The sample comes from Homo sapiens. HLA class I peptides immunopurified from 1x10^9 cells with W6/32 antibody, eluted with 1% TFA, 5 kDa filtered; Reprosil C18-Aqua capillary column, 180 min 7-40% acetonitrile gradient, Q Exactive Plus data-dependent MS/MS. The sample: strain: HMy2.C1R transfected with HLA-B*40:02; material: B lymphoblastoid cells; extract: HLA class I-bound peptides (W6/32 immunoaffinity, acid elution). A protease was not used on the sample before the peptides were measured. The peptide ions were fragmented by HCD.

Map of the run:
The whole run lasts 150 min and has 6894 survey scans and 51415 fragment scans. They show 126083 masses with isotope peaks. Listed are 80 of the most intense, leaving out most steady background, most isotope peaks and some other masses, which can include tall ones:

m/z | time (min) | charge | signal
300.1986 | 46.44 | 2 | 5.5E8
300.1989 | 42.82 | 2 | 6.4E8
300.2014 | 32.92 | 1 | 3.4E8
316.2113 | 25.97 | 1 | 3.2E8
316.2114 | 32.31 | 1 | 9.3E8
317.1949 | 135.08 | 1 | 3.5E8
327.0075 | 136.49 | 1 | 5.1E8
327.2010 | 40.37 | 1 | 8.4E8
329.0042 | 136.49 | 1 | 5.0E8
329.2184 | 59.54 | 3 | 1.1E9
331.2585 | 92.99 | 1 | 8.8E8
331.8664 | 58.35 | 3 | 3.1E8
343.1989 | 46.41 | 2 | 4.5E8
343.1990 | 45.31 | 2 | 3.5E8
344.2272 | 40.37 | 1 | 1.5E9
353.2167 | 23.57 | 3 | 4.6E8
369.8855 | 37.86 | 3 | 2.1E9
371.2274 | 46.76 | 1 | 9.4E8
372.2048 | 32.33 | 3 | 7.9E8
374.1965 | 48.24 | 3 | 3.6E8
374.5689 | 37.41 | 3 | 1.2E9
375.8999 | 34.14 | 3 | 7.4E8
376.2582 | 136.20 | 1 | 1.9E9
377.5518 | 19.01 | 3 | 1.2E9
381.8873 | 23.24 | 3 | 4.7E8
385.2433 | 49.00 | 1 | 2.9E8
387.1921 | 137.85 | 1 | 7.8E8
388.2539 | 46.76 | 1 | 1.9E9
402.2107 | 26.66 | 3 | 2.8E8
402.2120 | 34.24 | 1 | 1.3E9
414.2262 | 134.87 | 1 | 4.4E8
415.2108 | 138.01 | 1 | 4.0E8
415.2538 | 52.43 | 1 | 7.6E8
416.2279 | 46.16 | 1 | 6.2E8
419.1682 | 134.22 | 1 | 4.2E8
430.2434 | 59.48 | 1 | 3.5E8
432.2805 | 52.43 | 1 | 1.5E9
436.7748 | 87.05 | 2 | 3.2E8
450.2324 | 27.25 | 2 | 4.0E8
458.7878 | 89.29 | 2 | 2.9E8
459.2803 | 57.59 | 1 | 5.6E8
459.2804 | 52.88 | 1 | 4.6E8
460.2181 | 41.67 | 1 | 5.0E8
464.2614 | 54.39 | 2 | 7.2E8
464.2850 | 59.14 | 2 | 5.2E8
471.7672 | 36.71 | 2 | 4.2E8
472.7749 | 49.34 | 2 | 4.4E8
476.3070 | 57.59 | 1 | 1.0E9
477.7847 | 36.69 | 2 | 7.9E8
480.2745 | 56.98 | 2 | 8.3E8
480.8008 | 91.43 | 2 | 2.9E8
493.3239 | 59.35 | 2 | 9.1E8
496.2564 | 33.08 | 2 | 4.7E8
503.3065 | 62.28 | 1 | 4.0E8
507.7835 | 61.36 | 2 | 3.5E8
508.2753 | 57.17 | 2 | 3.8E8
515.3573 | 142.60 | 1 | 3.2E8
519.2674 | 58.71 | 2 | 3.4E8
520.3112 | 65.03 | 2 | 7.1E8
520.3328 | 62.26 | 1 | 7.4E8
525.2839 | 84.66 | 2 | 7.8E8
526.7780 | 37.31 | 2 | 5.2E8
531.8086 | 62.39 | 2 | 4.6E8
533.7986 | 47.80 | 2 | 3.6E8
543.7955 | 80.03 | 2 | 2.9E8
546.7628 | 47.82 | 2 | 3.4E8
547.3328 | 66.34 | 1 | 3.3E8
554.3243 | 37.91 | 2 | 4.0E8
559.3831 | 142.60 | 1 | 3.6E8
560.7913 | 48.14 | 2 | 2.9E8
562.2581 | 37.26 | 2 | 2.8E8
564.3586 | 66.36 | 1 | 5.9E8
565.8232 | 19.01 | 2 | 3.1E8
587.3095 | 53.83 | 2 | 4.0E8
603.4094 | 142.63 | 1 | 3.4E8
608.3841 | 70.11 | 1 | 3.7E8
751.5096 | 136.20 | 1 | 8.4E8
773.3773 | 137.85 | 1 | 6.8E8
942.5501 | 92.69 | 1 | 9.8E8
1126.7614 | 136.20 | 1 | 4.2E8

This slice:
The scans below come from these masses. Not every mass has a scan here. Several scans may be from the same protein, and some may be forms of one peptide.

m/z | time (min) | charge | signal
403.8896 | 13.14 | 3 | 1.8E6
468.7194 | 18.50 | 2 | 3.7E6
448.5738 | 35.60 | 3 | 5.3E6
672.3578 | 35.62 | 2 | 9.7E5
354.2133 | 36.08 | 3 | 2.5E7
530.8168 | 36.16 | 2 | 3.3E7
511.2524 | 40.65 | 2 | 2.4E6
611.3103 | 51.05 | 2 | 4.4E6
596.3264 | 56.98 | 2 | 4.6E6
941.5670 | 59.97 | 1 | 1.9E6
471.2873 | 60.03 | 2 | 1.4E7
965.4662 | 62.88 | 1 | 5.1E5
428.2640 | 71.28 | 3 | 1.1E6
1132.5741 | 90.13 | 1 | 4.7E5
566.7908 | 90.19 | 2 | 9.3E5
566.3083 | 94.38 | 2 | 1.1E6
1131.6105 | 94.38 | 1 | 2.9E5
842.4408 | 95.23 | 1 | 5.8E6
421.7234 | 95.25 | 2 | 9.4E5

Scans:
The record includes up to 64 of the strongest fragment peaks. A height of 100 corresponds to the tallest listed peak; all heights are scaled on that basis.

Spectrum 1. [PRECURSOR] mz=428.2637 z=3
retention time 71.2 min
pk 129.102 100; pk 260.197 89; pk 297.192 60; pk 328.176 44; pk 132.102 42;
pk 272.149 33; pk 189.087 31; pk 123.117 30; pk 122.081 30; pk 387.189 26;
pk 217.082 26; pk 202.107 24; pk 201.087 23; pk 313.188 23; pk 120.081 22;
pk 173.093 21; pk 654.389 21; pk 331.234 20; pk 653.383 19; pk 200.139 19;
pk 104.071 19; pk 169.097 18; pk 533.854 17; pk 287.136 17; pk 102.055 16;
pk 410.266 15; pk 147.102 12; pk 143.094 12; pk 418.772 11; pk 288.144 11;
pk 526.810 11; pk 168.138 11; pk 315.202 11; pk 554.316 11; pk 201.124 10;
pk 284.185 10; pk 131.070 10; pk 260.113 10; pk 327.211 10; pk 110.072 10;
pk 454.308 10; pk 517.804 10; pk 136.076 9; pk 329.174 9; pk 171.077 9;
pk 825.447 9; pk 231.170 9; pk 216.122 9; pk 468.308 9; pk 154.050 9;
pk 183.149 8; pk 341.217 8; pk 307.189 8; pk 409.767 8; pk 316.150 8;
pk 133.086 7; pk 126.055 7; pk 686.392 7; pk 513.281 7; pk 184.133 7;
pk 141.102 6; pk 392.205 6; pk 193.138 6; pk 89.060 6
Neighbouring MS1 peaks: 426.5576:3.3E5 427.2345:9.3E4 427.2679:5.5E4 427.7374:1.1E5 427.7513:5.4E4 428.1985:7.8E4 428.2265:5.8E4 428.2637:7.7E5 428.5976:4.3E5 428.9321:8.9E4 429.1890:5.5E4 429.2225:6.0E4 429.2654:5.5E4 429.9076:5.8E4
Peptide candidates:
#1 SELREPLKVVL	90%
From: AP-5 complex subunit beta-1 (AP5B1, Q2VPB7)
Peak annotations:
pk 129.102 100 = none; pk 260.197 89 = none; pk 297.192 60 = none; pk 328.176 44 = none; pk 132.102 42 = y1;
pk 272.149 33 = none; pk 189.087 31 = a2; pk 123.117 30 = none; pk 122.081 30 = none; pk 387.189 26 = none;
pk 217.082 26 = b2; pk 202.107 24 = none; pk 201.087 23 = none; pk 313.188 23 = none; pk 120.081 22 = none;
pk 173.093 21 = none; pk 654.389 21 = none; pk 331.234 20 = none; pk 653.383 19 = none; pk 200.139 19 = none;
pk 104.071 19 = none; pk 169.097 18 = none; pk 533.854 17 = y9(2+); pk 287.136 17 = none; pk 102.055 16 = imm. E;
pk 410.266 15 = none; pk 147.102 12 = none; pk 143.094 12 = none; pk 418.772 11 = none; pk 288.144 11 = none;
pk 526.810 11 = b9(2+); pk 168.138 11 = none; pk 315.202 11 = none; pk 554.316 11 = none; pk 201.124 10 = none;
pk 284.185 10 = none; pk 131.070 10 = none; pk 260.113 10 = none; pk 327.211 10 = none; pk 110.072 10 = none;
pk 454.308 10 = none; pk 517.804 10 = b9-18(2+); pk 136.076 9 = none; pk 329.174 9 = none; pk 171.077 9 = none;
pk 825.447 9 = b7; pk 231.170 9 = y2; pk 216.122 9 = none; pk 468.308 9 = y8-18(2+); pk 154.050 9 = none;
pk 183.149 8 = none; pk 341.217 8 = none; pk 307.189 8 = none; pk 409.767 8 = none; pk 316.150 8 = none;
pk 133.086 7 = none; pk 126.055 7 = none; pk 686.392 7 = none; pk 513.281 7 = none; pk 184.133 7 = none;
pk 141.102 6 = none; pk 392.205 6 = none; pk 193.138 6 = none; pk 89.060 6 = none

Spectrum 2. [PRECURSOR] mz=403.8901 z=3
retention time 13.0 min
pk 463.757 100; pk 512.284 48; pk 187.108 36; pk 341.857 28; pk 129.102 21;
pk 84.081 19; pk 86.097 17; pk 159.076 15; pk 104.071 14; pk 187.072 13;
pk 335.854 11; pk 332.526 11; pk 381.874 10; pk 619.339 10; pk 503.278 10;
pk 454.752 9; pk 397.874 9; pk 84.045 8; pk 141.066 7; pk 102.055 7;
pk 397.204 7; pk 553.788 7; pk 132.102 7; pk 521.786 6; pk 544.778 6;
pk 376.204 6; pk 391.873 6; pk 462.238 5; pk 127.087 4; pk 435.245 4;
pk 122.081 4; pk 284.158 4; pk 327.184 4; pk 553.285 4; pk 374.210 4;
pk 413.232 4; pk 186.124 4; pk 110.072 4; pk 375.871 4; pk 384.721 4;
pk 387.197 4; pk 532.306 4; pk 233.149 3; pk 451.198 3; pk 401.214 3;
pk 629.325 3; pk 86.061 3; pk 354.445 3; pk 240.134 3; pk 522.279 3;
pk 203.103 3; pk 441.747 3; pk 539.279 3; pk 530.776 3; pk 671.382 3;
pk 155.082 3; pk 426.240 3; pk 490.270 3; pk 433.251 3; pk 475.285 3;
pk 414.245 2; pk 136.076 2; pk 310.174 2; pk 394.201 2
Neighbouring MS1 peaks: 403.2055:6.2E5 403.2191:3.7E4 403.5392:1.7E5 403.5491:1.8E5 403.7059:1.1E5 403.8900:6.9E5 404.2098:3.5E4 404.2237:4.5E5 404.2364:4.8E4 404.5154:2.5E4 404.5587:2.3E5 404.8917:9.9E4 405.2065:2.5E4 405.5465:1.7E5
Peptide candidates:
#1 REKEKPTGPPA	98%
From: Allograft inflammatory factor 1 (AIF1, P55008)
Peak annotations:
pk 463.757 100 = b8(2+); pk 512.284 48 = b9(2+); pk 187.108 36 = y2; pk 341.857 28 = none; pk 129.102 21 = none;
pk 84.081 19 = imm. K-17; pk 86.097 17 = none; pk 159.076 15 = int TG; pk 104.071 14 = none; pk 187.072 13 = none;
pk 335.854 11 = none; pk 332.526 11 = none; pk 381.874 10 = none; pk 619.339 10 = none; pk 503.278 10 = b9-18(2+);
pk 454.752 9 = b8-18(2+); pk 397.874 9 = none; pk 84.045 8 = imm. E-18; pk 141.066 7 = int TG-18; pk 102.055 7 = imm. E;
pk 397.204 7 = none; pk 553.788 7 = none; pk 132.102 7 = none; pk 521.786 6 = none; pk 544.778 6 = none;
pk 376.204 6 = b6-17(2+); pk 391.873 6 = none; pk 462.238 5 = none; pk 127.087 4 = int GP-28; pk 435.245 4 = b7(2+);
pk 122.081 4 = none; pk 284.158 4 = y3; pk 327.184 4 = none; pk 553.285 4 = none; pk 374.210 4 = none;
pk 413.232 4 = none; pk 186.124 4 = none; pk 110.072 4 = none; pk 375.871 4 = none; pk 384.721 4 = b6(2+);
pk 387.197 4 = none; pk 532.306 4 = none; pk 233.149 3 = none; pk 451.198 3 = none; pk 401.214 3 = none;
pk 629.325 3 = none; pk 86.061 3 = none; pk 354.445 3 = none; pk 240.134 3 = none; pk 522.279 3 = none;
pk 203.103 3 = none; pk 441.747 3 = none; pk 539.279 3 = y6; pk 530.776 3 = none; pk 671.382 3 = b5;
pk 155.082 3 = int GP; pk 426.240 3 = b7-18(2+); pk 490.270 3 = none; pk 433.251 3 = none; pk 475.285 3 = none;
pk 414.245 2 = b3; pk 136.076 2 = none; pk 310.174 2 = none; pk 394.201 2 = none

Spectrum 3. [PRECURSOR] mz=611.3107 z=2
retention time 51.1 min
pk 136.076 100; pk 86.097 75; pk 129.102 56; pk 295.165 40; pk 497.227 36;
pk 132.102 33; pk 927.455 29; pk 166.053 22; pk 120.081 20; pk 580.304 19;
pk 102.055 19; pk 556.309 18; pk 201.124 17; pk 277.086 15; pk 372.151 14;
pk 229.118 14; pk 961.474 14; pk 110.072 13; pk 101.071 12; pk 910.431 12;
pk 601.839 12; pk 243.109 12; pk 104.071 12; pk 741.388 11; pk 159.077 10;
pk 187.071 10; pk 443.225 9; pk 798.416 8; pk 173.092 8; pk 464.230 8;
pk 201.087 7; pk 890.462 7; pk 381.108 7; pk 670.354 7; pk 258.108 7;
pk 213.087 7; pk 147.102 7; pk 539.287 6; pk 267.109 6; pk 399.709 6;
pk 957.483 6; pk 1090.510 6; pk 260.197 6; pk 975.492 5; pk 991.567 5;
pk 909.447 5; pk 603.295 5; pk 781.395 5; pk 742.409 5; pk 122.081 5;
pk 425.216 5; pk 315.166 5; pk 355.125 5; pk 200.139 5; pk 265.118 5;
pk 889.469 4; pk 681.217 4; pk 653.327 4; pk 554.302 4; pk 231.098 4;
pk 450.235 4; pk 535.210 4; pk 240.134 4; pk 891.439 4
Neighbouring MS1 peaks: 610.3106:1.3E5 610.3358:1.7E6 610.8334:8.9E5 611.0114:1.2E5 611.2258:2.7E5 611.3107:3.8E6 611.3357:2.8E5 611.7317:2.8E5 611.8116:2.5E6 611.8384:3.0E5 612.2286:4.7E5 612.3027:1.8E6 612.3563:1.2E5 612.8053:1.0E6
Peptide candidates:
#1 GEKQINQEYL	99%
From: EKC/KEOPS complex subunit TPRKB (TPRKB, Q9Y3C4)
Peak annotations:
pk 136.076 100 = imm. Y; pk 86.097 75 = imm. L/I; pk 129.102 56 = none; pk 295.165 40 = y2; pk 497.227 36 = none;
pk 132.102 33 = y1; pk 927.455 29 = b8; pk 166.053 22 = none; pk 120.081 20 = none; pk 580.304 19 = none;
pk 102.055 19 = imm. E; pk 556.309 18 = b5; pk 201.124 17 = none; pk 277.086 15 = none; pk 372.151 14 = int NQE;
pk 229.118 14 = none; pk 961.474 14 = none; pk 110.072 13 = none; pk 101.071 12 = imm. Q; pk 910.431 12 = b8-17;
pk 601.839 12 = none; pk 243.109 12 = int NQ; pk 104.071 12 = none; pk 741.388 11 = none; pk 159.077 10 = a2;
pk 187.071 10 = b2; pk 443.225 9 = b4; pk 798.416 8 = b7; pk 173.092 8 = none; pk 464.230 8 = b8(2+);
pk 201.087 7 = none; pk 890.462 7 = none; pk 381.108 7 = none; pk 670.354 7 = b6; pk 258.108 7 = int QE;
pk 213.087 7 = none; pk 147.102 7 = none; pk 539.287 6 = b5-17; pk 267.109 6 = none; pk 399.709 6 = b7(2+);
pk 957.483 6 = none; pk 1090.510 6 = b9; pk 260.197 6 = none; pk 975.492 5 = none; pk 991.567 5 = none;
pk 909.447 5 = b8-18; pk 603.295 5 = none; pk 781.395 5 = none; pk 742.409 5 = none; pk 122.081 5 = none;
pk 425.216 5 = b4-18; pk 315.166 5 = b3; pk 355.125 5 = none; pk 200.139 5 = none; pk 265.118 5 = none;
pk 889.469 4 = none; pk 681.217 4 = none; pk 653.327 4 = b6-17; pk 554.302 4 = none; pk 231.098 4 = none;
pk 450.235 4 = none; pk 535.210 4 = none; pk 240.134 4 = none; pk 891.439 4 = none

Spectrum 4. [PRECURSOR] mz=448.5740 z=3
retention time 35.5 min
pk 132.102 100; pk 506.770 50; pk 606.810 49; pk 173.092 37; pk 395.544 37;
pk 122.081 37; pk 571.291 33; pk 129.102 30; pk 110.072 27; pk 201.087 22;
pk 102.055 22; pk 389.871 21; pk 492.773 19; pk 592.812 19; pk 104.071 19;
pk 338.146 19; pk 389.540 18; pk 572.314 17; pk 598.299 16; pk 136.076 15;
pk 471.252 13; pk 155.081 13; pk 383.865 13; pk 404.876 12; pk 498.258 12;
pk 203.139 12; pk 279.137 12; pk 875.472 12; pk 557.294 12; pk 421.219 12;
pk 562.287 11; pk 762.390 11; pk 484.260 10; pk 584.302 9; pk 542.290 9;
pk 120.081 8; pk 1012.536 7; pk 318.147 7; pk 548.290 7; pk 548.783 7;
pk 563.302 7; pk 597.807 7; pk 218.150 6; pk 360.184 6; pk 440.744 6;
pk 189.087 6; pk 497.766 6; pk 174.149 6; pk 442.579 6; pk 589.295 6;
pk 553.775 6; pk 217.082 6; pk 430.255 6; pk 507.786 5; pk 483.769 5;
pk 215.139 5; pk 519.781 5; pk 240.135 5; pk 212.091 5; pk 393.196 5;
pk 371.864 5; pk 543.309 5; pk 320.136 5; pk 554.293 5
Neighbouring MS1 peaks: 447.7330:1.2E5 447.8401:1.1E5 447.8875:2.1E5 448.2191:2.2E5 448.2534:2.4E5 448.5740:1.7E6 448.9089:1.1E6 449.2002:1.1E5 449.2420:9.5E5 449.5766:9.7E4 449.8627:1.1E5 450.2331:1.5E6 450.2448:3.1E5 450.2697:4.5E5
Peptide candidates:
#1 AEHLRKYNEAL	98%
From: Interferon-induced helicase C domain-containing protein 1 (IFIH1, Q9BYX4)
Peak annotations:
pk 132.102 100 = y1; pk 506.770 50 = b8(2+); pk 606.810 49 = b10(2+); pk 173.092 37 = a2; pk 395.544 37 = none;
pk 122.081 37 = none; pk 571.291 33 = b9(2+); pk 129.102 30 = none; pk 110.072 27 = imm. H; pk 201.087 22 = b2;
pk 102.055 22 = imm. E; pk 389.871 21 = none; pk 492.773 19 = none; pk 592.812 19 = none; pk 104.071 19 = none;
pk 338.146 19 = b3; pk 389.540 18 = none; pk 572.314 17 = y9(2+); pk 598.299 16 = b10-17(2+); pk 136.076 15 = imm. Y;
pk 471.252 13 = none; pk 155.081 13 = none; pk 383.865 13 = none; pk 404.876 12 = none; pk 498.258 12 = b8-17(2+);
pk 203.139 12 = y2; pk 279.137 12 = none; pk 875.472 12 = y7-18; pk 557.294 12 = none; pk 421.219 12 = none;
pk 562.287 11 = b9-18(2+); pk 762.390 11 = none; pk 484.260 10 = none; pk 584.302 9 = none; pk 542.290 9 = none;
pk 120.081 8 = none; pk 1012.536 7 = b8; pk 318.147 7 = none; pk 548.290 7 = none; pk 548.783 7 = none;
pk 563.302 7 = none; pk 597.807 7 = b10-18(2+); pk 218.150 6 = none; pk 360.184 6 = none; pk 440.744 6 = b7-18(2+);
pk 189.087 6 = none; pk 497.766 6 = b8-18(2+); pk 174.149 6 = none; pk 442.579 6 = none; pk 589.295 6 = none;
pk 553.775 6 = none; pk 217.082 6 = none; pk 430.255 6 = none; pk 507.786 5 = none; pk 483.769 5 = none;
pk 215.139 5 = none; pk 519.781 5 = none; pk 240.135 5 = none; pk 212.091 5 = none; pk 393.196 5 = none;
pk 371.864 5 = none; pk 543.309 5 = none; pk 320.136 5 = b3-18; pk 554.293 5 = none

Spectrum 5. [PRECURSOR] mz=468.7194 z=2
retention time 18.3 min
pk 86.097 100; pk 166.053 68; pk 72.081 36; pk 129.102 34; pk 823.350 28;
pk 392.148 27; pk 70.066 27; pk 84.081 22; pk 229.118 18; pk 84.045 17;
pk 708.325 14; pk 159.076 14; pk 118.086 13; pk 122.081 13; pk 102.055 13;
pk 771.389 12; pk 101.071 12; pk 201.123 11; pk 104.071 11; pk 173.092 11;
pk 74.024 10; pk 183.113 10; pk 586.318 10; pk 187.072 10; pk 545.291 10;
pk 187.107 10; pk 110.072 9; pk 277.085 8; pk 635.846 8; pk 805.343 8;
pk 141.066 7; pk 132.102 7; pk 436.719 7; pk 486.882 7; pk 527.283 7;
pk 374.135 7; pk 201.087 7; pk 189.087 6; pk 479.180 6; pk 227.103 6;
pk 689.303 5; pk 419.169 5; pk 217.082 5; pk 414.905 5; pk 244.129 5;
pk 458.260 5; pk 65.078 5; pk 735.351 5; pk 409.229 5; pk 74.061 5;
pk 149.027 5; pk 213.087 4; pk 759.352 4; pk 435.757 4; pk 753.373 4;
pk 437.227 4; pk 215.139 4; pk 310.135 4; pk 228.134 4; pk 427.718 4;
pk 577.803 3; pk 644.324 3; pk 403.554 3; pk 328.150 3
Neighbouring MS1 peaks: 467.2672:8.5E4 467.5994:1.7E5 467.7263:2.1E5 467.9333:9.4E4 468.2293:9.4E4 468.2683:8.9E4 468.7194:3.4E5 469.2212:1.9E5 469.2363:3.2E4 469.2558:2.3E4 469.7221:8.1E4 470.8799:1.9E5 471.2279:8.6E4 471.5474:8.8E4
Peptide candidates:
#1 LDKTSPEM[+15.9949]	99%
From: Telomere-associated protein RIF1 (RIF1, Q5UIP0)
Peak annotations:
pk 86.097 100 = imm. L/I; pk 166.053 68 = y1; pk 72.081 36 = none; pk 129.102 34 = none; pk 823.350 28 = y7;
pk 392.148 27 = y3; pk 70.066 27 = imm. P; pk 84.081 22 = imm. K-17; pk 229.118 18 = b2; pk 84.045 17 = imm. E-18;
pk 708.325 14 = y6; pk 159.076 14 = none; pk 118.086 13 = none; pk 122.081 13 = none; pk 102.055 13 = imm. E;
pk 771.389 12 = b7; pk 101.071 12 = none; pk 201.123 11 = a2; pk 104.071 11 = none; pk 173.092 11 = none;
pk 74.024 10 = none; pk 183.113 10 = none; pk 586.318 10 = none; pk 187.072 10 = none; pk 545.291 10 = b5;
pk 187.107 10 = none; pk 110.072 9 = none; pk 277.085 8 = y2-18; pk 635.846 8 = none; pk 805.343 8 = y7-18;
pk 141.066 7 = none; pk 132.102 7 = none; pk 436.719 7 = parent-64(2+); pk 486.882 7 = none; pk 527.283 7 = b5-18;
pk 374.135 7 = y3-18; pk 201.087 7 = none; pk 189.087 6 = int TS; pk 479.180 6 = y4; pk 227.103 6 = int PE;
pk 689.303 5 = none; pk 419.169 5 = none; pk 217.082 5 = none; pk 414.905 5 = none; pk 244.129 5 = int DK;
pk 458.260 5 = b4; pk 65.078 5 = none; pk 735.351 5 = none; pk 409.229 5 = none; pk 74.061 5 = imm. T;
pk 149.027 5 = none; pk 213.087 4 = none; pk 759.352 4 = y7-64; pk 435.757 4 = none; pk 753.373 4 = b7-18;
pk 437.227 4 = none; pk 215.139 4 = none; pk 310.135 4 = none; pk 228.134 4 = none; pk 427.718 4 = none;
pk 577.803 3 = none; pk 644.324 3 = y6-64; pk 403.554 3 = none; pk 328.150 3 = y3-64

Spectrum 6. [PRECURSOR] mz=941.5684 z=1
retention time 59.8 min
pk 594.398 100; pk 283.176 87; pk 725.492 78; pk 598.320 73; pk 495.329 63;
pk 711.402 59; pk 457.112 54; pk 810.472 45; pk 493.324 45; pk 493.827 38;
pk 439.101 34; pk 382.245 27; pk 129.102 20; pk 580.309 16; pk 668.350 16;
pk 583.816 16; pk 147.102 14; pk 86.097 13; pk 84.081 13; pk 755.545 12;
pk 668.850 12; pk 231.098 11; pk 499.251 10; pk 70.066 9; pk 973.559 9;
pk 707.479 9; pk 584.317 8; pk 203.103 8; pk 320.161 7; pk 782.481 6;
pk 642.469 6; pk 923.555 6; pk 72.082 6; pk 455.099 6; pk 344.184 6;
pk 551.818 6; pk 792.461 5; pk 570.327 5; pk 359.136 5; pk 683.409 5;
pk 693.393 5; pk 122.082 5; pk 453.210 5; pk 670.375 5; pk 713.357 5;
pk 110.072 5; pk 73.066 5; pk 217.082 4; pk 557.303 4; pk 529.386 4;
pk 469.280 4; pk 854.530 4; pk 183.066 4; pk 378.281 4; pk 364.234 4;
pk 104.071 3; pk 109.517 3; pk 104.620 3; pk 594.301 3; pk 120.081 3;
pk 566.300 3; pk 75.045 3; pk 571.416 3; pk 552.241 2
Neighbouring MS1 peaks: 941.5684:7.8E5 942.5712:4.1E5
Peptide candidates:
#1 SEPGKVIVL	99%
From: Interferon-induced helicase C domain-containing protein 1 (IFIH1, Q9BYX4)
Peak annotations:
pk 594.398 100 = int PGKVIV; pk 283.176 87 = int PGK; pk 725.492 78 = y7; pk 598.320 73 = b6; pk 495.329 63 = int PGKVI;
pk 711.402 59 = b7; pk 457.112 54 = none; pk 810.472 45 = b8; pk 493.324 45 = none; pk 493.827 38 = none;
pk 439.101 34 = none; pk 382.245 27 = int PGKV; pk 129.102 20 = none; pk 580.309 16 = b6-18; pk 668.350 16 = none;
pk 583.816 16 = none; pk 147.102 14 = none; pk 86.097 13 = imm. L/I; pk 84.081 13 = imm. K-17; pk 755.545 12 = none;
pk 668.850 12 = none; pk 231.098 11 = none; pk 499.251 10 = b5; pk 70.066 9 = imm. P; pk 973.559 9 = none;
pk 707.479 9 = none; pk 584.317 8 = none; pk 203.103 8 = none; pk 320.161 7 = none; pk 782.481 6 = a8;
pk 642.469 6 = none; pk 923.555 6 = parent-18; pk 72.082 6 = imm. V; pk 455.099 6 = none; pk 344.184 6 = none;
pk 551.818 6 = none; pk 792.461 5 = b8-18; pk 570.327 5 = a6; pk 359.136 5 = none; pk 683.409 5 = a7;
pk 693.393 5 = b7-18; pk 122.082 5 = none; pk 453.210 5 = none; pk 670.375 5 = none; pk 713.357 5 = none;
pk 110.072 5 = none; pk 73.066 5 = none; pk 217.082 4 = b2; pk 557.303 4 = none; pk 529.386 4 = none;
pk 469.280 4 = none; pk 854.530 4 = y8; pk 183.066 4 = none; pk 378.281 4 = none; pk 364.234 4 = none;
pk 104.071 3 = none; pk 109.517 3 = none; pk 104.620 3 = none; pk 594.301 3 = none; pk 120.081 3 = none;
pk 566.300 3 = none; pk 75.045 3 = none; pk 571.416 3 = y5; pk 552.241 2 = none

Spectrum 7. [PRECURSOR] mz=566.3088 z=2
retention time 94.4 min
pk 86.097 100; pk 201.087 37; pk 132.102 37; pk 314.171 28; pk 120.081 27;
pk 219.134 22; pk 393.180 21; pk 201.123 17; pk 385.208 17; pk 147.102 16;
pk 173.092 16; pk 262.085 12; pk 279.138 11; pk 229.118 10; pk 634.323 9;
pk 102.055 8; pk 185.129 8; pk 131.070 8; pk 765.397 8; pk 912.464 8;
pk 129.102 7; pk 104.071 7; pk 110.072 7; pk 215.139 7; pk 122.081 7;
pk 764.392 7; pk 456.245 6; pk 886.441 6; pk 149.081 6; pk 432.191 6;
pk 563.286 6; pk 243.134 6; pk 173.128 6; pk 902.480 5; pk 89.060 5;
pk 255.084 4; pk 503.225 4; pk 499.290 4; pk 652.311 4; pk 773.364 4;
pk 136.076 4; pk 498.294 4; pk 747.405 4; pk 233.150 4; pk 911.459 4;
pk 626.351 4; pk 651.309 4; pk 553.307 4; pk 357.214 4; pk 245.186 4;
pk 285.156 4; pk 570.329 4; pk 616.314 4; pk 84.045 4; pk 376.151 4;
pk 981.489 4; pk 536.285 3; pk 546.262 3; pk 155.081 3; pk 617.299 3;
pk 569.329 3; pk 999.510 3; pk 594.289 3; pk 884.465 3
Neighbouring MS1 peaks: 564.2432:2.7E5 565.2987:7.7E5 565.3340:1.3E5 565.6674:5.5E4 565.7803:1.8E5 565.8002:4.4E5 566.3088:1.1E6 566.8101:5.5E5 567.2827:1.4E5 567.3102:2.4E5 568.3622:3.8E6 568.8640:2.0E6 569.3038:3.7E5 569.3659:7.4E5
Peptide candidates:
#1 AELALAGINM[+15.9949]L	99%
From: Tetratricopeptide repeat protein 39C (TTC39C, Q8N584)
Peak annotations:
pk 86.097 100 = imm. L/I; pk 201.087 37 = b2; pk 132.102 37 = y1; pk 314.171 28 = b3; pk 120.081 27 = none;
pk 219.134 22 = none; pk 393.180 21 = y3; pk 201.123 17 = none; pk 385.208 17 = b4; pk 147.102 16 = none;
pk 173.092 16 = a2; pk 262.085 12 = int NM[+15.9949]; pk 279.138 11 = y2; pk 229.118 10 = none; pk 634.323 9 = y6;
pk 102.055 8 = imm. E; pk 185.129 8 = int LA; pk 131.070 8 = none; pk 765.397 8 = none; pk 912.464 8 = none;
pk 129.102 7 = none; pk 104.071 7 = none; pk 110.072 7 = none; pk 215.139 7 = y2-64; pk 122.081 7 = none;
pk 764.392 7 = none; pk 456.245 6 = none; pk 886.441 6 = none; pk 149.081 6 = none; pk 432.191 6 = int GINM[+15.9949];
pk 563.286 6 = y5; pk 243.134 6 = int EL; pk 173.128 6 = none; pk 902.480 5 = none; pk 89.060 5 = none;
pk 255.084 4 = none; pk 503.225 4 = none; pk 499.290 4 = y5-64; pk 652.311 4 = none; pk 773.364 4 = none;
pk 136.076 4 = none; pk 498.294 4 = b5; pk 747.405 4 = y7; pk 233.150 4 = none; pk 911.459 4 = none;
pk 626.351 4 = b7; pk 651.309 4 = none; pk 553.307 4 = none; pk 357.214 4 = a4; pk 245.186 4 = none;
pk 285.156 4 = int GIN; pk 570.329 4 = y6-64; pk 616.314 4 = none; pk 84.045 4 = imm. E-18; pk 376.151 4 = y3-17;
pk 981.489 4 = none; pk 536.285 3 = none; pk 546.262 3 = y5-17; pk 155.081 3 = none; pk 617.299 3 = y6-17;
pk 569.329 3 = b6; pk 999.510 3 = none; pk 594.289 3 = none; pk 884.465 3 = none
Looks chimeric with: VEDIHGLFSL (2+), giving y2 219.134, b2 229.118, b5 594.289, b6 651.309, b7 764.392, b8 911.459

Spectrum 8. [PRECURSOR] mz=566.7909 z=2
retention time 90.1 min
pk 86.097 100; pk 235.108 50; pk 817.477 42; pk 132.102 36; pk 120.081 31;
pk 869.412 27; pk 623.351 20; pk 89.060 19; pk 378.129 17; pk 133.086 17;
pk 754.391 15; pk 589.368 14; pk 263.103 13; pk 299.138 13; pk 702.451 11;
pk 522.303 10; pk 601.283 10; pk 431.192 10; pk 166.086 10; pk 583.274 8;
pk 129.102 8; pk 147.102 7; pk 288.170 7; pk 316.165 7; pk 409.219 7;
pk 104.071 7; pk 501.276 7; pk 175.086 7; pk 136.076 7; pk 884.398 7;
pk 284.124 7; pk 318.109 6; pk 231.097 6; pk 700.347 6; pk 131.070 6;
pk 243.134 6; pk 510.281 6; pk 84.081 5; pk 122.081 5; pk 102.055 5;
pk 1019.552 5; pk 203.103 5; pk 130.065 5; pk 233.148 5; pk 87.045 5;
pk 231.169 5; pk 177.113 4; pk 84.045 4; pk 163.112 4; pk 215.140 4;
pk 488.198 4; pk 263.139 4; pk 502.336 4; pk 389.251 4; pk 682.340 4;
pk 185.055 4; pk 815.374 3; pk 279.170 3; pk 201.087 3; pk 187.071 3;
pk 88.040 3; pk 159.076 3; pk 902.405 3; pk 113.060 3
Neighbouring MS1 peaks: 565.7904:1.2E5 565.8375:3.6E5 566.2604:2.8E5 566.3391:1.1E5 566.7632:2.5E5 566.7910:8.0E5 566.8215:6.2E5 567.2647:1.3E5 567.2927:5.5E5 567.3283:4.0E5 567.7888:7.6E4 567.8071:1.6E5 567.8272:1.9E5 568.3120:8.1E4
Peptide candidates:
#1 TEGAELVDSVL	99%
From: Tubulin beta-3 chain (TUBB3, Q13509) (or a close relative)
Peak annotations:
pk 86.097 100 = imm. L/I; pk 235.108 50 = none; pk 817.477 42 = none; pk 132.102 36 = y1; pk 120.081 31 = none;
pk 869.412 27 = none; pk 623.351 20 = none; pk 89.060 19 = none; pk 378.129 17 = none; pk 133.086 17 = none;
pk 754.391 15 = none; pk 589.368 14 = none; pk 263.103 13 = none; pk 299.138 13 = none; pk 702.451 11 = none;
pk 522.303 10 = none; pk 601.283 10 = b6; pk 431.192 10 = none; pk 166.086 10 = none; pk 583.274 8 = b6-18;
pk 129.102 8 = none; pk 147.102 7 = none; pk 288.170 7 = none; pk 316.165 7 = none; pk 409.219 7 = none;
pk 104.071 7 = none; pk 501.276 7 = none; pk 175.086 7 = none; pk 136.076 7 = none; pk 884.398 7 = b9-18;
pk 284.124 7 = none; pk 318.109 6 = none; pk 231.097 6 = b2; pk 700.347 6 = b7; pk 131.070 6 = none;
pk 243.134 6 = none; pk 510.281 6 = none; pk 84.081 5 = none; pk 122.081 5 = none; pk 102.055 5 = imm. E;
pk 1019.552 5 = none; pk 203.103 5 = a2; pk 130.065 5 = none; pk 233.148 5 = none; pk 87.045 5 = none;
pk 231.169 5 = y2; pk 177.113 4 = none; pk 84.045 4 = imm. E-18; pk 163.112 4 = none; pk 215.140 4 = none;
pk 488.198 4 = b5; pk 263.139 4 = none; pk 502.336 4 = none; pk 389.251 4 = none; pk 682.340 4 = b7-18;
pk 185.055 4 = none; pk 815.374 3 = b8; pk 279.170 3 = none; pk 201.087 3 = none; pk 187.071 3 = none;
pk 88.040 3 = imm. D; pk 159.076 3 = none; pk 902.405 3 = b9; pk 113.060 3 = none

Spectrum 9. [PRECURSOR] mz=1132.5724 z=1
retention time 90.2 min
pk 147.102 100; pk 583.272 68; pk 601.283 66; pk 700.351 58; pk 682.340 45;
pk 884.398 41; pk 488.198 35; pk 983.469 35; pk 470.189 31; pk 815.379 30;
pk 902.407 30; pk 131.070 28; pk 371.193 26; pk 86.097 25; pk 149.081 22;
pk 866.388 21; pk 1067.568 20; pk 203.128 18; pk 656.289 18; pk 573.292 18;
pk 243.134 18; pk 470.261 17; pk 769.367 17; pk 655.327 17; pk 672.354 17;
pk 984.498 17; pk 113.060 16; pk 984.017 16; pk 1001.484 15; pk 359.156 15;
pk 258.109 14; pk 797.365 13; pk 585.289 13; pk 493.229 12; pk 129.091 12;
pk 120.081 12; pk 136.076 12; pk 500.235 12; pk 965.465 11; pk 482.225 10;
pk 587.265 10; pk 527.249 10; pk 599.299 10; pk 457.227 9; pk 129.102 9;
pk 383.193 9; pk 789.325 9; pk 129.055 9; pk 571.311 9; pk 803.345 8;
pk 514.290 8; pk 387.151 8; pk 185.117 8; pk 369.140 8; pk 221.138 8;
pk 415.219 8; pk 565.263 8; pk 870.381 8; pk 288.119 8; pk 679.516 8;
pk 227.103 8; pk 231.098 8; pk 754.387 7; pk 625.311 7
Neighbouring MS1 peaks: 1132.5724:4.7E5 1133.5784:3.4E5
The same neutral mass as scan 8, at another charge and at about the same time. Recurring here: that scan's b2, b5, b6, b7, b8 and b9.
Peptide candidates:
#1 TEGAELVDSVL	99%
From: Tubulin beta-3 chain (TUBB3, Q13509) (or a close relative)
Peak annotations:
pk 147.102 100 = none; pk 583.272 68 = b6-18; pk 601.283 66 = b6; pk 700.351 58 = b7; pk 682.340 45 = b7-18;
pk 884.398 41 = b9-18; pk 488.198 35 = b5; pk 983.469 35 = b10-18; pk 470.189 31 = b5-18; pk 815.379 30 = b8;
pk 902.407 30 = b9; pk 131.070 28 = none; pk 371.193 26 = int GAEL; pk 86.097 25 = imm. L/I; pk 149.081 22 = none;
pk 866.388 21 = none; pk 1067.568 20 = none; pk 203.128 18 = none; pk 656.289 18 = none; pk 573.292 18 = a6;
pk 243.134 18 = int EL; pk 470.261 17 = none; pk 769.367 17 = none; pk 655.327 17 = none; pk 672.354 17 = a7;
pk 984.498 17 = none; pk 113.060 16 = none; pk 984.017 16 = none; pk 1001.484 15 = b10; pk 359.156 15 = b4;
pk 258.109 14 = int EGA; pk 797.365 13 = b8-18; pk 585.289 13 = none; pk 493.229 12 = none; pk 129.091 12 = none;
pk 120.081 12 = none; pk 136.076 12 = none; pk 500.235 12 = none; pk 965.465 11 = none; pk 482.225 10 = none;
pk 587.265 10 = none; pk 527.249 10 = none; pk 599.299 10 = none; pk 457.227 9 = int ELVD; pk 129.102 9 = none;
pk 383.193 9 = none; pk 789.325 9 = none; pk 129.055 9 = none; pk 571.311 9 = none; pk 803.345 8 = none;
pk 514.290 8 = y5-18; pk 387.151 8 = int EGAE; pk 185.117 8 = none; pk 369.140 8 = none; pk 221.138 8 = none;
pk 415.219 8 = y4-18; pk 565.263 8 = none; pk 870.381 8 = none; pk 288.119 8 = b3; pk 679.516 8 = none;
pk 227.103 8 = none; pk 231.098 8 = b2; pk 754.387 7 = none; pk 625.311 7 = none

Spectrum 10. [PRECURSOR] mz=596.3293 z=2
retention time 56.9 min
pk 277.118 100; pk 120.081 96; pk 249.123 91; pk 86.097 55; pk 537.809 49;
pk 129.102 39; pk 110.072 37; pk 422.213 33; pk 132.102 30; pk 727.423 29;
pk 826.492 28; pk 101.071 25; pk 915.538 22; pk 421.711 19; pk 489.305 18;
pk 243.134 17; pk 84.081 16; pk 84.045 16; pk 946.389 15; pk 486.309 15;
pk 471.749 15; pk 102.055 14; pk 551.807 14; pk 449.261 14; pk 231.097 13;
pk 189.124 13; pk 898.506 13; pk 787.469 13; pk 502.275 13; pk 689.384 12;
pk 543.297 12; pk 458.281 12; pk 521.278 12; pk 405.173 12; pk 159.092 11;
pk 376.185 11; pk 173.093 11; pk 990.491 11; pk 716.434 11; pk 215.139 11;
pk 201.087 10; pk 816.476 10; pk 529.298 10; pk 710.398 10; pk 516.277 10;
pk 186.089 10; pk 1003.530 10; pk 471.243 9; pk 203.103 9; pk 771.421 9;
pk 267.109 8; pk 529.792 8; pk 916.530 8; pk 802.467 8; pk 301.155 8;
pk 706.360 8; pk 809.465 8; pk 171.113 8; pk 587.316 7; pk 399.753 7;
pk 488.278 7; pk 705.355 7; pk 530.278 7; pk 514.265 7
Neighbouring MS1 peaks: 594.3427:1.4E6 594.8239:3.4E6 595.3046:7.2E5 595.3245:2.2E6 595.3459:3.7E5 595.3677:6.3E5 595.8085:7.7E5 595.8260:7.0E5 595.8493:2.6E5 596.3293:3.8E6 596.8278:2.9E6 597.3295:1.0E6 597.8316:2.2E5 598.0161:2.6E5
Peptide candidates:
#1 FEVKKWNAVA	90%
From: E3 ubiquitin-protein ligase RBX1 (RBX1, P62877)
Peak annotations:
pk 277.118 100 = b2; pk 120.081 96 = imm. F; pk 249.123 91 = a2; pk 86.097 55 = none; pk 537.809 49 = none;
pk 129.102 39 = none; pk 110.072 37 = none; pk 422.213 33 = none; pk 132.102 30 = none; pk 727.423 29 = none;
pk 826.492 28 = none; pk 101.071 25 = none; pk 915.538 22 = y8; pk 421.711 19 = none; pk 489.305 18 = none;
pk 243.134 17 = none; pk 84.081 16 = imm. K-17; pk 84.045 16 = imm. E-18; pk 946.389 15 = none; pk 486.309 15 = none;
pk 471.749 15 = none; pk 102.055 14 = imm. E; pk 551.807 14 = b9(2+); pk 449.261 14 = none; pk 231.097 13 = none;
pk 189.124 13 = y2; pk 898.506 13 = y8-17; pk 787.469 13 = none; pk 502.275 13 = b8(2+); pk 689.384 12 = none;
pk 543.297 12 = b9-17(2+); pk 458.281 12 = y8(2+); pk 521.278 12 = none; pk 405.173 12 = none; pk 159.092 11 = imm. W;
pk 376.185 11 = b3; pk 173.093 11 = none; pk 990.491 11 = none; pk 716.434 11 = none; pk 215.139 11 = none;
pk 201.087 10 = none; pk 816.476 10 = y7; pk 529.298 10 = none; pk 710.398 10 = none; pk 516.277 10 = none;
pk 186.089 10 = none; pk 1003.530 10 = b8; pk 471.243 9 = none; pk 203.103 9 = none; pk 771.421 9 = none;
pk 267.109 8 = none; pk 529.792 8 = none; pk 916.530 8 = none; pk 802.467 8 = none; pk 301.155 8 = none;
pk 706.360 8 = none; pk 809.465 8 = none; pk 171.113 8 = y2-18; pk 587.316 7 = parent-18(2+); pk 399.753 7 = none;
pk 488.278 7 = none; pk 705.355 7 = none; pk 530.278 7 = none; pk 514.265 7 = none

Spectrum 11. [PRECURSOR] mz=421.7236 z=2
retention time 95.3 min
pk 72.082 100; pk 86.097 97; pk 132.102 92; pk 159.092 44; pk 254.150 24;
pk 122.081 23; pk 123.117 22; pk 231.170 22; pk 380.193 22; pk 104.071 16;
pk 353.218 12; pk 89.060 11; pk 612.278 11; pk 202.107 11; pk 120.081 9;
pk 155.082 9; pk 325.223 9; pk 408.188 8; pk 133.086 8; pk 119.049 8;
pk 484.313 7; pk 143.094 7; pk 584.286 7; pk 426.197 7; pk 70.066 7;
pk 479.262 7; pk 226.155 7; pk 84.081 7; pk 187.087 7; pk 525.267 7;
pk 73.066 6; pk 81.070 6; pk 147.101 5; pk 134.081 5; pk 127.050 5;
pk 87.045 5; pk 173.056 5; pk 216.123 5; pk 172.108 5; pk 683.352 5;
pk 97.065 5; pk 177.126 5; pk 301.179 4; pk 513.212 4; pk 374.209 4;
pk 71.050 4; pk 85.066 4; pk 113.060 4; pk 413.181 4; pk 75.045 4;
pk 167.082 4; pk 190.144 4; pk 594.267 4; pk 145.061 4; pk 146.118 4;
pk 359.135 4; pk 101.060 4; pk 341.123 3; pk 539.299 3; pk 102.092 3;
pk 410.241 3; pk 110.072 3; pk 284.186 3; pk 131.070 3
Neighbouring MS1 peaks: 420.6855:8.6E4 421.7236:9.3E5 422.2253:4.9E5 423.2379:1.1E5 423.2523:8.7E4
Peptide candidates:
#1 GDWPGVVL	99%
From: Prolyl 3-hydroxylase 1 (P3H1, Q32P28)
Peak annotations:
pk 72.082 100 = imm. V; pk 86.097 97 = imm. L/I; pk 132.102 92 = y1; pk 159.092 44 = imm. W; pk 254.150 24 = int PGV;
pk 122.081 23 = none; pk 123.117 22 = none; pk 231.170 22 = y2; pk 380.193 22 = none; pk 104.071 16 = none;
pk 353.218 12 = int PGVV; pk 89.060 11 = none; pk 612.278 11 = b6; pk 202.107 11 = none; pk 120.081 9 = none;
pk 155.082 9 = int PG; pk 325.223 9 = none; pk 408.188 8 = none; pk 133.086 8 = none; pk 119.049 8 = none;
pk 484.313 7 = y5; pk 143.094 7 = none; pk 584.286 7 = a6; pk 426.197 7 = none; pk 70.066 7 = imm. P;
pk 479.262 7 = none; pk 226.155 7 = none; pk 84.081 7 = none; pk 187.087 7 = none; pk 525.267 7 = none;
pk 73.066 6 = none; pk 81.070 6 = none; pk 147.101 5 = none; pk 134.081 5 = none; pk 127.050 5 = none;
pk 87.045 5 = none; pk 173.056 5 = b2; pk 216.123 5 = none; pk 172.108 5 = none; pk 683.352 5 = none;
pk 97.065 5 = none; pk 177.126 5 = none; pk 301.179 4 = none; pk 513.212 4 = b5; pk 374.209 4 = none;
pk 71.050 4 = none; pk 85.066 4 = none; pk 113.060 4 = none; pk 413.181 4 = none; pk 75.045 4 = none;
pk 167.082 4 = none; pk 190.144 4 = none; pk 594.267 4 = b6-18; pk 145.061 4 = a2; pk 146.118 4 = none;
pk 359.135 4 = b3; pk 101.060 4 = none; pk 341.123 3 = b3-18; pk 539.299 3 = none; pk 102.092 3 = none;
pk 410.241 3 = none; pk 110.072 3 = none; pk 284.186 3 = none; pk 131.070 3 = none

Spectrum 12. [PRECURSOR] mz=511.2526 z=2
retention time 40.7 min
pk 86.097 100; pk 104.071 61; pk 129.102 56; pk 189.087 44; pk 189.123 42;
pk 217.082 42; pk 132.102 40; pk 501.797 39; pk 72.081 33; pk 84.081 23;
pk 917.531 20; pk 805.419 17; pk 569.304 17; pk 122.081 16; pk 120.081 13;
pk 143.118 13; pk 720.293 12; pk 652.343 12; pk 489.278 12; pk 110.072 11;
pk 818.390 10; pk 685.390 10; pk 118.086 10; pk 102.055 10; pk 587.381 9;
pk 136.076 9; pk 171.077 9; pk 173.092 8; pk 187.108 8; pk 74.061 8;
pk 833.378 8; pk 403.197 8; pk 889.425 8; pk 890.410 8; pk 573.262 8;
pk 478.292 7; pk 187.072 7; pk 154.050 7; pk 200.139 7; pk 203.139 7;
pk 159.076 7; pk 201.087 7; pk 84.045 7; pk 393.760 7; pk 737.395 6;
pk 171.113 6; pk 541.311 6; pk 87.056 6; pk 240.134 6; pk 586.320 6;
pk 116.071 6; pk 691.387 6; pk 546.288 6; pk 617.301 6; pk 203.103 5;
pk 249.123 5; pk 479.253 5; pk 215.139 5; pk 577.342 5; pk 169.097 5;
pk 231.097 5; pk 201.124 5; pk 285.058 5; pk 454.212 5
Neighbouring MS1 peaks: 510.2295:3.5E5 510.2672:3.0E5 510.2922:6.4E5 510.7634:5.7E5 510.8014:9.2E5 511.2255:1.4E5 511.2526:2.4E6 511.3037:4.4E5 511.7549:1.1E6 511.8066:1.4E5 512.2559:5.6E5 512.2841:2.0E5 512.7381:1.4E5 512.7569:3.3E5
Peptide candidates:
#1 SENNKM[+15.9949]IGL	99%
From: Volume-regulated anion channel subunit LRRC8D (LRRC8D, Q7L1W4)
Peak annotations:
pk 86.097 100 = imm. L/I; pk 104.071 61 = none; pk 129.102 56 = none; pk 189.087 44 = a2; pk 189.123 42 = y2;
pk 217.082 42 = b2; pk 132.102 40 = y1; pk 501.797 39 = none; pk 72.081 33 = none; pk 84.081 23 = imm. K-17;
pk 917.531 20 = none; pk 805.419 17 = y7; pk 569.304 17 = none; pk 122.081 16 = none; pk 120.081 13 = none;
pk 143.118 13 = none; pk 720.293 12 = b6; pk 652.343 12 = none; pk 489.278 12 = none; pk 110.072 11 = none;
pk 818.390 10 = none; pk 685.390 10 = none; pk 118.086 10 = none; pk 102.055 10 = imm. E; pk 587.381 9 = none;
pk 136.076 9 = none; pk 171.077 9 = none; pk 173.092 8 = none; pk 187.108 8 = none; pk 74.061 8 = none;
pk 833.378 8 = b7; pk 403.197 8 = none; pk 889.425 8 = none; pk 890.410 8 = b8; pk 573.262 8 = b5;
pk 478.292 7 = none; pk 187.072 7 = none; pk 154.050 7 = none; pk 200.139 7 = none; pk 203.139 7 = none;
pk 159.076 7 = none; pk 201.087 7 = none; pk 84.045 7 = imm. E-18; pk 393.760 7 = none; pk 737.395 6 = none;
pk 171.113 6 = y2-18; pk 541.311 6 = none; pk 87.056 6 = imm. N; pk 240.134 6 = none; pk 586.320 6 = none;
pk 116.071 6 = none; pk 691.387 6 = y6; pk 546.288 6 = none; pk 617.301 6 = none; pk 203.103 5 = none;
pk 249.123 5 = none; pk 479.253 5 = parent-64(2+); pk 215.139 5 = none; pk 577.342 5 = y5; pk 169.097 5 = none;
pk 231.097 5 = none; pk 201.124 5 = none; pk 285.058 5 = none; pk 454.212 5 = none

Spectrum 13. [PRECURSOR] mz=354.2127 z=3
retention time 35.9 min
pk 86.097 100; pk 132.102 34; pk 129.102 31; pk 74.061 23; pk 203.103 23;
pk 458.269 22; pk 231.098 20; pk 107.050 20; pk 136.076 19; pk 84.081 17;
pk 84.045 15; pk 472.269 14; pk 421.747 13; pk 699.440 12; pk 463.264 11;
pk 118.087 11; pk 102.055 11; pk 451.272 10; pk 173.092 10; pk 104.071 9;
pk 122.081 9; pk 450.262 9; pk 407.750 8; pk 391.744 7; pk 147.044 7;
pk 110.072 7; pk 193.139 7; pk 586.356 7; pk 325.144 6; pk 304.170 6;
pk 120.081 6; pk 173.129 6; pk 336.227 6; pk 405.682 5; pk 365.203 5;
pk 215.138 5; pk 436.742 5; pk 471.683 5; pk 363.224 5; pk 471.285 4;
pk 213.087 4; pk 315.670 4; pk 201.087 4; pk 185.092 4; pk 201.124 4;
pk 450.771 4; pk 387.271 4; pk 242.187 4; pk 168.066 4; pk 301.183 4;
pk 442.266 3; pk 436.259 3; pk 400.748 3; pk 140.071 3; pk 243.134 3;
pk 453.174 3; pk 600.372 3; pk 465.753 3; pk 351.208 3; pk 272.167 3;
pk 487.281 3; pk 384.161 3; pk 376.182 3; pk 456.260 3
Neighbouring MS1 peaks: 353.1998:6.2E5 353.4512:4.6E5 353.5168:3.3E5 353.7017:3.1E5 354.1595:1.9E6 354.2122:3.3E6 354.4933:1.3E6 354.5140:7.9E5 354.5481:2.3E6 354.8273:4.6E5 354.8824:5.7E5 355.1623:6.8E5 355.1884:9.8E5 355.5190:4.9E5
Peptide candidates:
#1 TEIKKTEVL	98%
From: RuvB-like 1 (RUVBL1, Q9Y265)
Peak annotations:
pk 86.097 100 = imm. L/I; pk 132.102 34 = y1; pk 129.102 31 = none; pk 74.061 23 = a1; pk 203.103 23 = a2;
pk 458.269 22 = none; pk 231.098 20 = b2; pk 107.050 20 = none; pk 136.076 19 = none; pk 84.081 17 = imm. K-17;
pk 84.045 15 = imm. E-18; pk 472.269 14 = none; pk 421.747 13 = none; pk 699.440 12 = y6-18; pk 463.264 11 = none;
pk 118.087 11 = none; pk 102.055 11 = imm. E; pk 451.272 10 = none; pk 173.092 10 = none; pk 104.071 9 = none;
pk 122.081 9 = none; pk 450.262 9 = none; pk 407.750 8 = none; pk 391.744 7 = none; pk 147.044 7 = none;
pk 110.072 7 = none; pk 193.139 7 = none; pk 586.356 7 = none; pk 325.144 6 = none; pk 304.170 6 = none;
pk 120.081 6 = none; pk 173.129 6 = none; pk 336.227 6 = none; pk 405.682 5 = none; pk 365.203 5 = none;
pk 215.138 5 = none; pk 436.742 5 = none; pk 471.683 5 = none; pk 363.224 5 = none; pk 471.285 4 = y8-18(2+);
pk 213.087 4 = b2-18; pk 315.670 4 = none; pk 201.087 4 = none; pk 185.092 4 = none; pk 201.124 4 = none;
pk 450.771 4 = none; pk 387.271 4 = none; pk 242.187 4 = none; pk 168.066 4 = none; pk 301.183 4 = none;
pk 442.266 3 = none; pk 436.259 3 = none; pk 400.748 3 = none; pk 140.071 3 = none; pk 243.134 3 = none;
pk 453.174 3 = none; pk 600.372 3 = b5; pk 465.753 3 = none; pk 351.208 3 = none; pk 272.167 3 = none;
pk 487.281 3 = none; pk 384.161 3 = none; pk 376.182 3 = none; pk 456.260 3 = b8-18(2+)

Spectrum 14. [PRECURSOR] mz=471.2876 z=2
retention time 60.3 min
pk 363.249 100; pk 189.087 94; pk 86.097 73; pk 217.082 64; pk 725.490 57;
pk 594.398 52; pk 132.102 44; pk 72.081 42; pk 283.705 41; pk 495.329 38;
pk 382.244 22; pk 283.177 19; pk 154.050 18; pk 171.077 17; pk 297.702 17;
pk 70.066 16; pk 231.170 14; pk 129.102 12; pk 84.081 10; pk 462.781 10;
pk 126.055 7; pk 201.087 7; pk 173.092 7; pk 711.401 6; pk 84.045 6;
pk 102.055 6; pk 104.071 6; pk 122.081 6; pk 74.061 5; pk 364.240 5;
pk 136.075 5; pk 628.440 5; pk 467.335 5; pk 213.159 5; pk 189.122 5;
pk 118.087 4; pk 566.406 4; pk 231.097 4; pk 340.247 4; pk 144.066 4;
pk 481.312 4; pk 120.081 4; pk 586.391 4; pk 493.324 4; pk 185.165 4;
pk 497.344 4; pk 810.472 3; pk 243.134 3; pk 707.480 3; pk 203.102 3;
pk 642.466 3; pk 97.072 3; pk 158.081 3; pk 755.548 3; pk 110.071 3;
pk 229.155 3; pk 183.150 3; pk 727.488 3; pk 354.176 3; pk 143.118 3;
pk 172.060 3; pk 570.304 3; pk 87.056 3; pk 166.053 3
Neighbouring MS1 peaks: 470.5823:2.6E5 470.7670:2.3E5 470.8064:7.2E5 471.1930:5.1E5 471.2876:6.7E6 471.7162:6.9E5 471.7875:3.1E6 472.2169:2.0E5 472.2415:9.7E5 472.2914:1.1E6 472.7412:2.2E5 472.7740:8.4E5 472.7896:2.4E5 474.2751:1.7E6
The same neutral mass as scan 6, in a different charge state. Shared peaks include that scan's b2, b7, b8 and y7.
Peptide candidates:
#1 SEPGKVIVL	98%
From: Interferon-induced helicase C domain-containing protein 1 (IFIH1, Q9BYX4)
Peak annotations:
pk 363.249 100 = y7(2+); pk 189.087 94 = a2; pk 86.097 73 = imm. L/I; pk 217.082 64 = b2; pk 725.490 57 = y7;
pk 594.398 52 = int PGKVIV; pk 132.102 44 = y1; pk 72.081 42 = imm. V; pk 283.705 41 = none; pk 495.329 38 = int PGKVI;
pk 382.244 22 = int PGKV; pk 283.177 19 = int PGK; pk 154.050 18 = none; pk 171.077 17 = none; pk 297.702 17 = none;
pk 70.066 16 = imm. P; pk 231.170 14 = y2; pk 129.102 12 = none; pk 84.081 10 = imm. K-17; pk 462.781 10 = none;
pk 126.055 7 = none; pk 201.087 7 = none; pk 173.092 7 = none; pk 711.401 6 = b7; pk 84.045 6 = imm. E-18;
pk 102.055 6 = imm. E; pk 104.071 6 = none; pk 122.081 6 = none; pk 74.061 5 = none; pk 364.240 5 = none;
pk 136.075 5 = none; pk 628.440 5 = y6; pk 467.335 5 = none; pk 213.159 5 = y2-18; pk 189.122 5 = none;
pk 118.087 4 = none; pk 566.406 4 = none; pk 231.097 4 = none; pk 340.247 4 = none; pk 144.066 4 = none;
pk 481.312 4 = none; pk 120.081 4 = none; pk 586.391 4 = none; pk 493.324 4 = none; pk 185.165 4 = none;
pk 497.344 4 = none; pk 810.472 3 = b8; pk 243.134 3 = none; pk 707.480 3 = none; pk 203.102 3 = none;
pk 642.466 3 = none; pk 97.072 3 = none; pk 158.081 3 = none; pk 755.548 3 = none; pk 110.071 3 = none;
pk 229.155 3 = none; pk 183.150 3 = none; pk 727.488 3 = none; pk 354.176 3 = none; pk 143.118 3 = none;
pk 172.060 3 = none; pk 570.304 3 = none; pk 87.056 3 = none; pk 166.053 3 = none

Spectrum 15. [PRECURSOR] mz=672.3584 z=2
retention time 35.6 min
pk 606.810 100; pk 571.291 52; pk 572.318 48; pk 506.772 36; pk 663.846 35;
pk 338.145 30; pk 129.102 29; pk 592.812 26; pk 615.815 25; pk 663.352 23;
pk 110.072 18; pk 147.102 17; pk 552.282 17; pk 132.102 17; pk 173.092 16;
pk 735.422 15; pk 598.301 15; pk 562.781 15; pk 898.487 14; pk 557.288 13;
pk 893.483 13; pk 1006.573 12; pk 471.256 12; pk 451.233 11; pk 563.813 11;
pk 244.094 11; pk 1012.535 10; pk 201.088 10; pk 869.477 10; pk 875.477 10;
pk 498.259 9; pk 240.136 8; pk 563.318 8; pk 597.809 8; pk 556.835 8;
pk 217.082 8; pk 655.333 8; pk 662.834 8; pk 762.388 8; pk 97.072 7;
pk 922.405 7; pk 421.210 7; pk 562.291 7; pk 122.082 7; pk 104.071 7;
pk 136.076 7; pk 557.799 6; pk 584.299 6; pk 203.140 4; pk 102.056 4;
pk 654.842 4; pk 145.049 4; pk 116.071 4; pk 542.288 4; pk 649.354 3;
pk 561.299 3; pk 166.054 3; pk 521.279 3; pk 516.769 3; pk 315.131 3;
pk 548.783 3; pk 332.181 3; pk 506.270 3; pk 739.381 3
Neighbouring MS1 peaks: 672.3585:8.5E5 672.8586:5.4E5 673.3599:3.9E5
The same neutral mass as scan 4, at another charge and at about the same time. Shared peaks include scan 4's b3, b8, b8(2+), b9(2+), b10(2+), y1, y2 and y9(2+).
Peptide candidates:
#1 AEHLRKYNEAL	99%
From: Interferon-induced helicase C domain-containing protein 1 (IFIH1, Q9BYX4)
Peak annotations:
pk 606.810 100 = b10(2+); pk 571.291 52 = b9(2+); pk 572.318 48 = y9(2+); pk 506.772 36 = b8(2+); pk 663.846 35 = parent-17(2+);
pk 338.145 30 = b3; pk 129.102 29 = none; pk 592.812 26 = none; pk 615.815 25 = none; pk 663.352 23 = parent-18(2+);
pk 110.072 18 = imm. H; pk 147.102 17 = none; pk 552.282 17 = none; pk 132.102 17 = y1; pk 173.092 16 = a2;
pk 735.422 15 = b6; pk 598.301 15 = b10-17(2+); pk 562.781 15 = b9-17(2+); pk 898.487 14 = b7; pk 557.288 13 = none;
pk 893.483 13 = y7; pk 1006.573 12 = y8; pk 471.256 12 = none; pk 451.233 11 = b4; pk 563.813 11 = y9-17(2+);
pk 244.094 11 = int NE; pk 1012.535 10 = b8; pk 201.088 10 = b2; pk 869.477 10 = none; pk 875.477 10 = y7-18;
pk 498.259 9 = b8-17(2+); pk 240.136 8 = none; pk 563.318 8 = y9-18(2+); pk 597.809 8 = b10-18(2+); pk 556.835 8 = none;
pk 217.082 8 = none; pk 655.333 8 = none; pk 662.834 8 = none; pk 762.388 8 = none; pk 97.072 7 = none;
pk 922.405 7 = none; pk 421.210 7 = none; pk 562.291 7 = b9-18(2+); pk 122.082 7 = none; pk 104.071 7 = none;
pk 136.076 7 = imm. Y; pk 557.799 6 = none; pk 584.299 6 = none; pk 203.140 4 = y2; pk 102.056 4 = imm. E;
pk 654.842 4 = none; pk 145.049 4 = none; pk 116.071 4 = none; pk 542.288 4 = none; pk 649.354 3 = none;
pk 561.299 3 = none; pk 166.054 3 = none; pk 521.279 3 = none; pk 516.769 3 = none; pk 315.131 3 = int NEA;
pk 548.783 3 = none; pk 332.181 3 = y3; pk 506.270 3 = none; pk 739.381 3 = none

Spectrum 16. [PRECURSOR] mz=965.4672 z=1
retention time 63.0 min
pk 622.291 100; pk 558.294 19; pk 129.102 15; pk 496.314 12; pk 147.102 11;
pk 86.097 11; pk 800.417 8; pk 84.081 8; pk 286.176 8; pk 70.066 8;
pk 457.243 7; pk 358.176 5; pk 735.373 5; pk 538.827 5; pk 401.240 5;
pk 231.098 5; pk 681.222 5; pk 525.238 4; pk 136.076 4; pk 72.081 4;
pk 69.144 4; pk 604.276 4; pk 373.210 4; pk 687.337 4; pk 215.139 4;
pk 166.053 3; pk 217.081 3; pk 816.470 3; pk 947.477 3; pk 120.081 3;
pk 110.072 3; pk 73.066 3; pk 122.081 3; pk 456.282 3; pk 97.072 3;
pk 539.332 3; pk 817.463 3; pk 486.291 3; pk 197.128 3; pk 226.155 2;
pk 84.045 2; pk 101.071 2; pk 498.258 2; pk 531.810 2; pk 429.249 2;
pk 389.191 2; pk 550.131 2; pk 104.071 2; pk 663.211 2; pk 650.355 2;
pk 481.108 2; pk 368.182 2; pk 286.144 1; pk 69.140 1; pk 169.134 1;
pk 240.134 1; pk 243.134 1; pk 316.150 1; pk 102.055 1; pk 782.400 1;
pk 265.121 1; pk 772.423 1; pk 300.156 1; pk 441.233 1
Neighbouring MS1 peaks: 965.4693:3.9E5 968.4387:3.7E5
Peptide candidates:
#1 TEIPPYVM[+15.9949]	99%
From: TM2 domain-containing protein 3 (TM2D3, Q9BRN9)
Peak annotations:
pk 622.291 100 = y5; pk 558.294 19 = y5-64; pk 129.102 15 = none; pk 496.314 12 = none; pk 147.102 11 = none;
pk 86.097 11 = imm. L/I; pk 800.417 8 = b7; pk 84.081 8 = none; pk 286.176 8 = none; pk 70.066 8 = imm. P;
pk 457.243 7 = int PPYV; pk 358.176 5 = int PPY; pk 735.373 5 = y6; pk 538.827 5 = none; pk 401.240 5 = none;
pk 231.098 5 = b2; pk 681.222 5 = none; pk 525.238 4 = y4; pk 136.076 4 = imm. Y; pk 72.081 4 = imm. V;
pk 69.144 4 = none; pk 604.276 4 = none; pk 373.210 4 = none; pk 687.337 4 = none; pk 215.139 4 = int EI-28;
pk 166.053 3 = y1; pk 217.081 3 = none; pk 816.470 3 = none; pk 947.477 3 = none; pk 120.081 3 = none;
pk 110.072 3 = none; pk 73.066 3 = none; pk 122.081 3 = none; pk 456.282 3 = none; pk 97.072 3 = none;
pk 539.332 3 = none; pk 817.463 3 = none; pk 486.291 3 = none; pk 197.128 3 = none; pk 226.155 2 = none;
pk 84.045 2 = imm. E-18; pk 101.071 2 = none; pk 498.258 2 = none; pk 531.810 2 = none; pk 429.249 2 = none;
pk 389.191 2 = none; pk 550.131 2 = none; pk 104.071 2 = none; pk 663.211 2 = none; pk 650.355 2 = none;
pk 481.108 2 = none; pk 368.182 2 = none; pk 286.144 1 = none; pk 69.140 1 = none; pk 169.134 1 = none;
pk 240.134 1 = none; pk 243.134 1 = int EI; pk 316.150 1 = none; pk 102.055 1 = imm. E; pk 782.400 1 = b7-18;
pk 265.121 1 = y2; pk 772.423 1 = a7; pk 300.156 1 = none; pk 441.233 1 = b4

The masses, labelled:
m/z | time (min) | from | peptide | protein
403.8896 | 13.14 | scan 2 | REKEKPTGPPA | AIF1
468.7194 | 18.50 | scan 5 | LDKTSPEM[+15.9949] | RIF1
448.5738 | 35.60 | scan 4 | AEHLRKYNEAL | IFIH1
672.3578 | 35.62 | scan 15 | AEHLRKYNEAL | IFIH1
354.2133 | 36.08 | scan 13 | TEIKKTEVL | RUVBL1
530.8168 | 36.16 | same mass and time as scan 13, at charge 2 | TEIKKTEVL | RUVBL1
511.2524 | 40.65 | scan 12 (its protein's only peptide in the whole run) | SENNKM[+15.9949]IGL | LRRC8D (rests on one peptide)
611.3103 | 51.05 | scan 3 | GEKQINQEYL | TPRKB
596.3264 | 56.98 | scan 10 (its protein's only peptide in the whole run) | FEVKKWNAVA | RBX1 (rests on one peptide)
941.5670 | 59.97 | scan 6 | SEPGKVIVL | IFIH1
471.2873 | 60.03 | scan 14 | SEPGKVIVL | IFIH1
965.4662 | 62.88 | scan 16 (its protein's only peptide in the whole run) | TEIPPYVM[+15.9949] | TM2D3 (rests on one peptide)
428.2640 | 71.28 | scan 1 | SELREPLKVVL | AP5B1
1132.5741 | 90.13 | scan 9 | TEGAELVDSVL | TUBB3 (or a close relative)
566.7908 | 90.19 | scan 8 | TEGAELVDSVL | TUBB3 (or a close relative)
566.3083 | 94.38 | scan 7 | AELALAGINM[+15.9949]L | TTC39C
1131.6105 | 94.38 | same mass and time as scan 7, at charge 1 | AELALAGINM[+15.9949]L | TTC39C
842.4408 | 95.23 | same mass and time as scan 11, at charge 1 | GDWPGVVL | P3H1
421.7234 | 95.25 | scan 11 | GDWPGVVL | P3H1

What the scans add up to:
- Scans 4, 6, 14 and 15: 2 peptides of Interferon-induced helicase C domain-containing protein 1 (IFIH1, Q9BYX4). These scans cover residues 354-362 and 601-611 of its 1025 residues.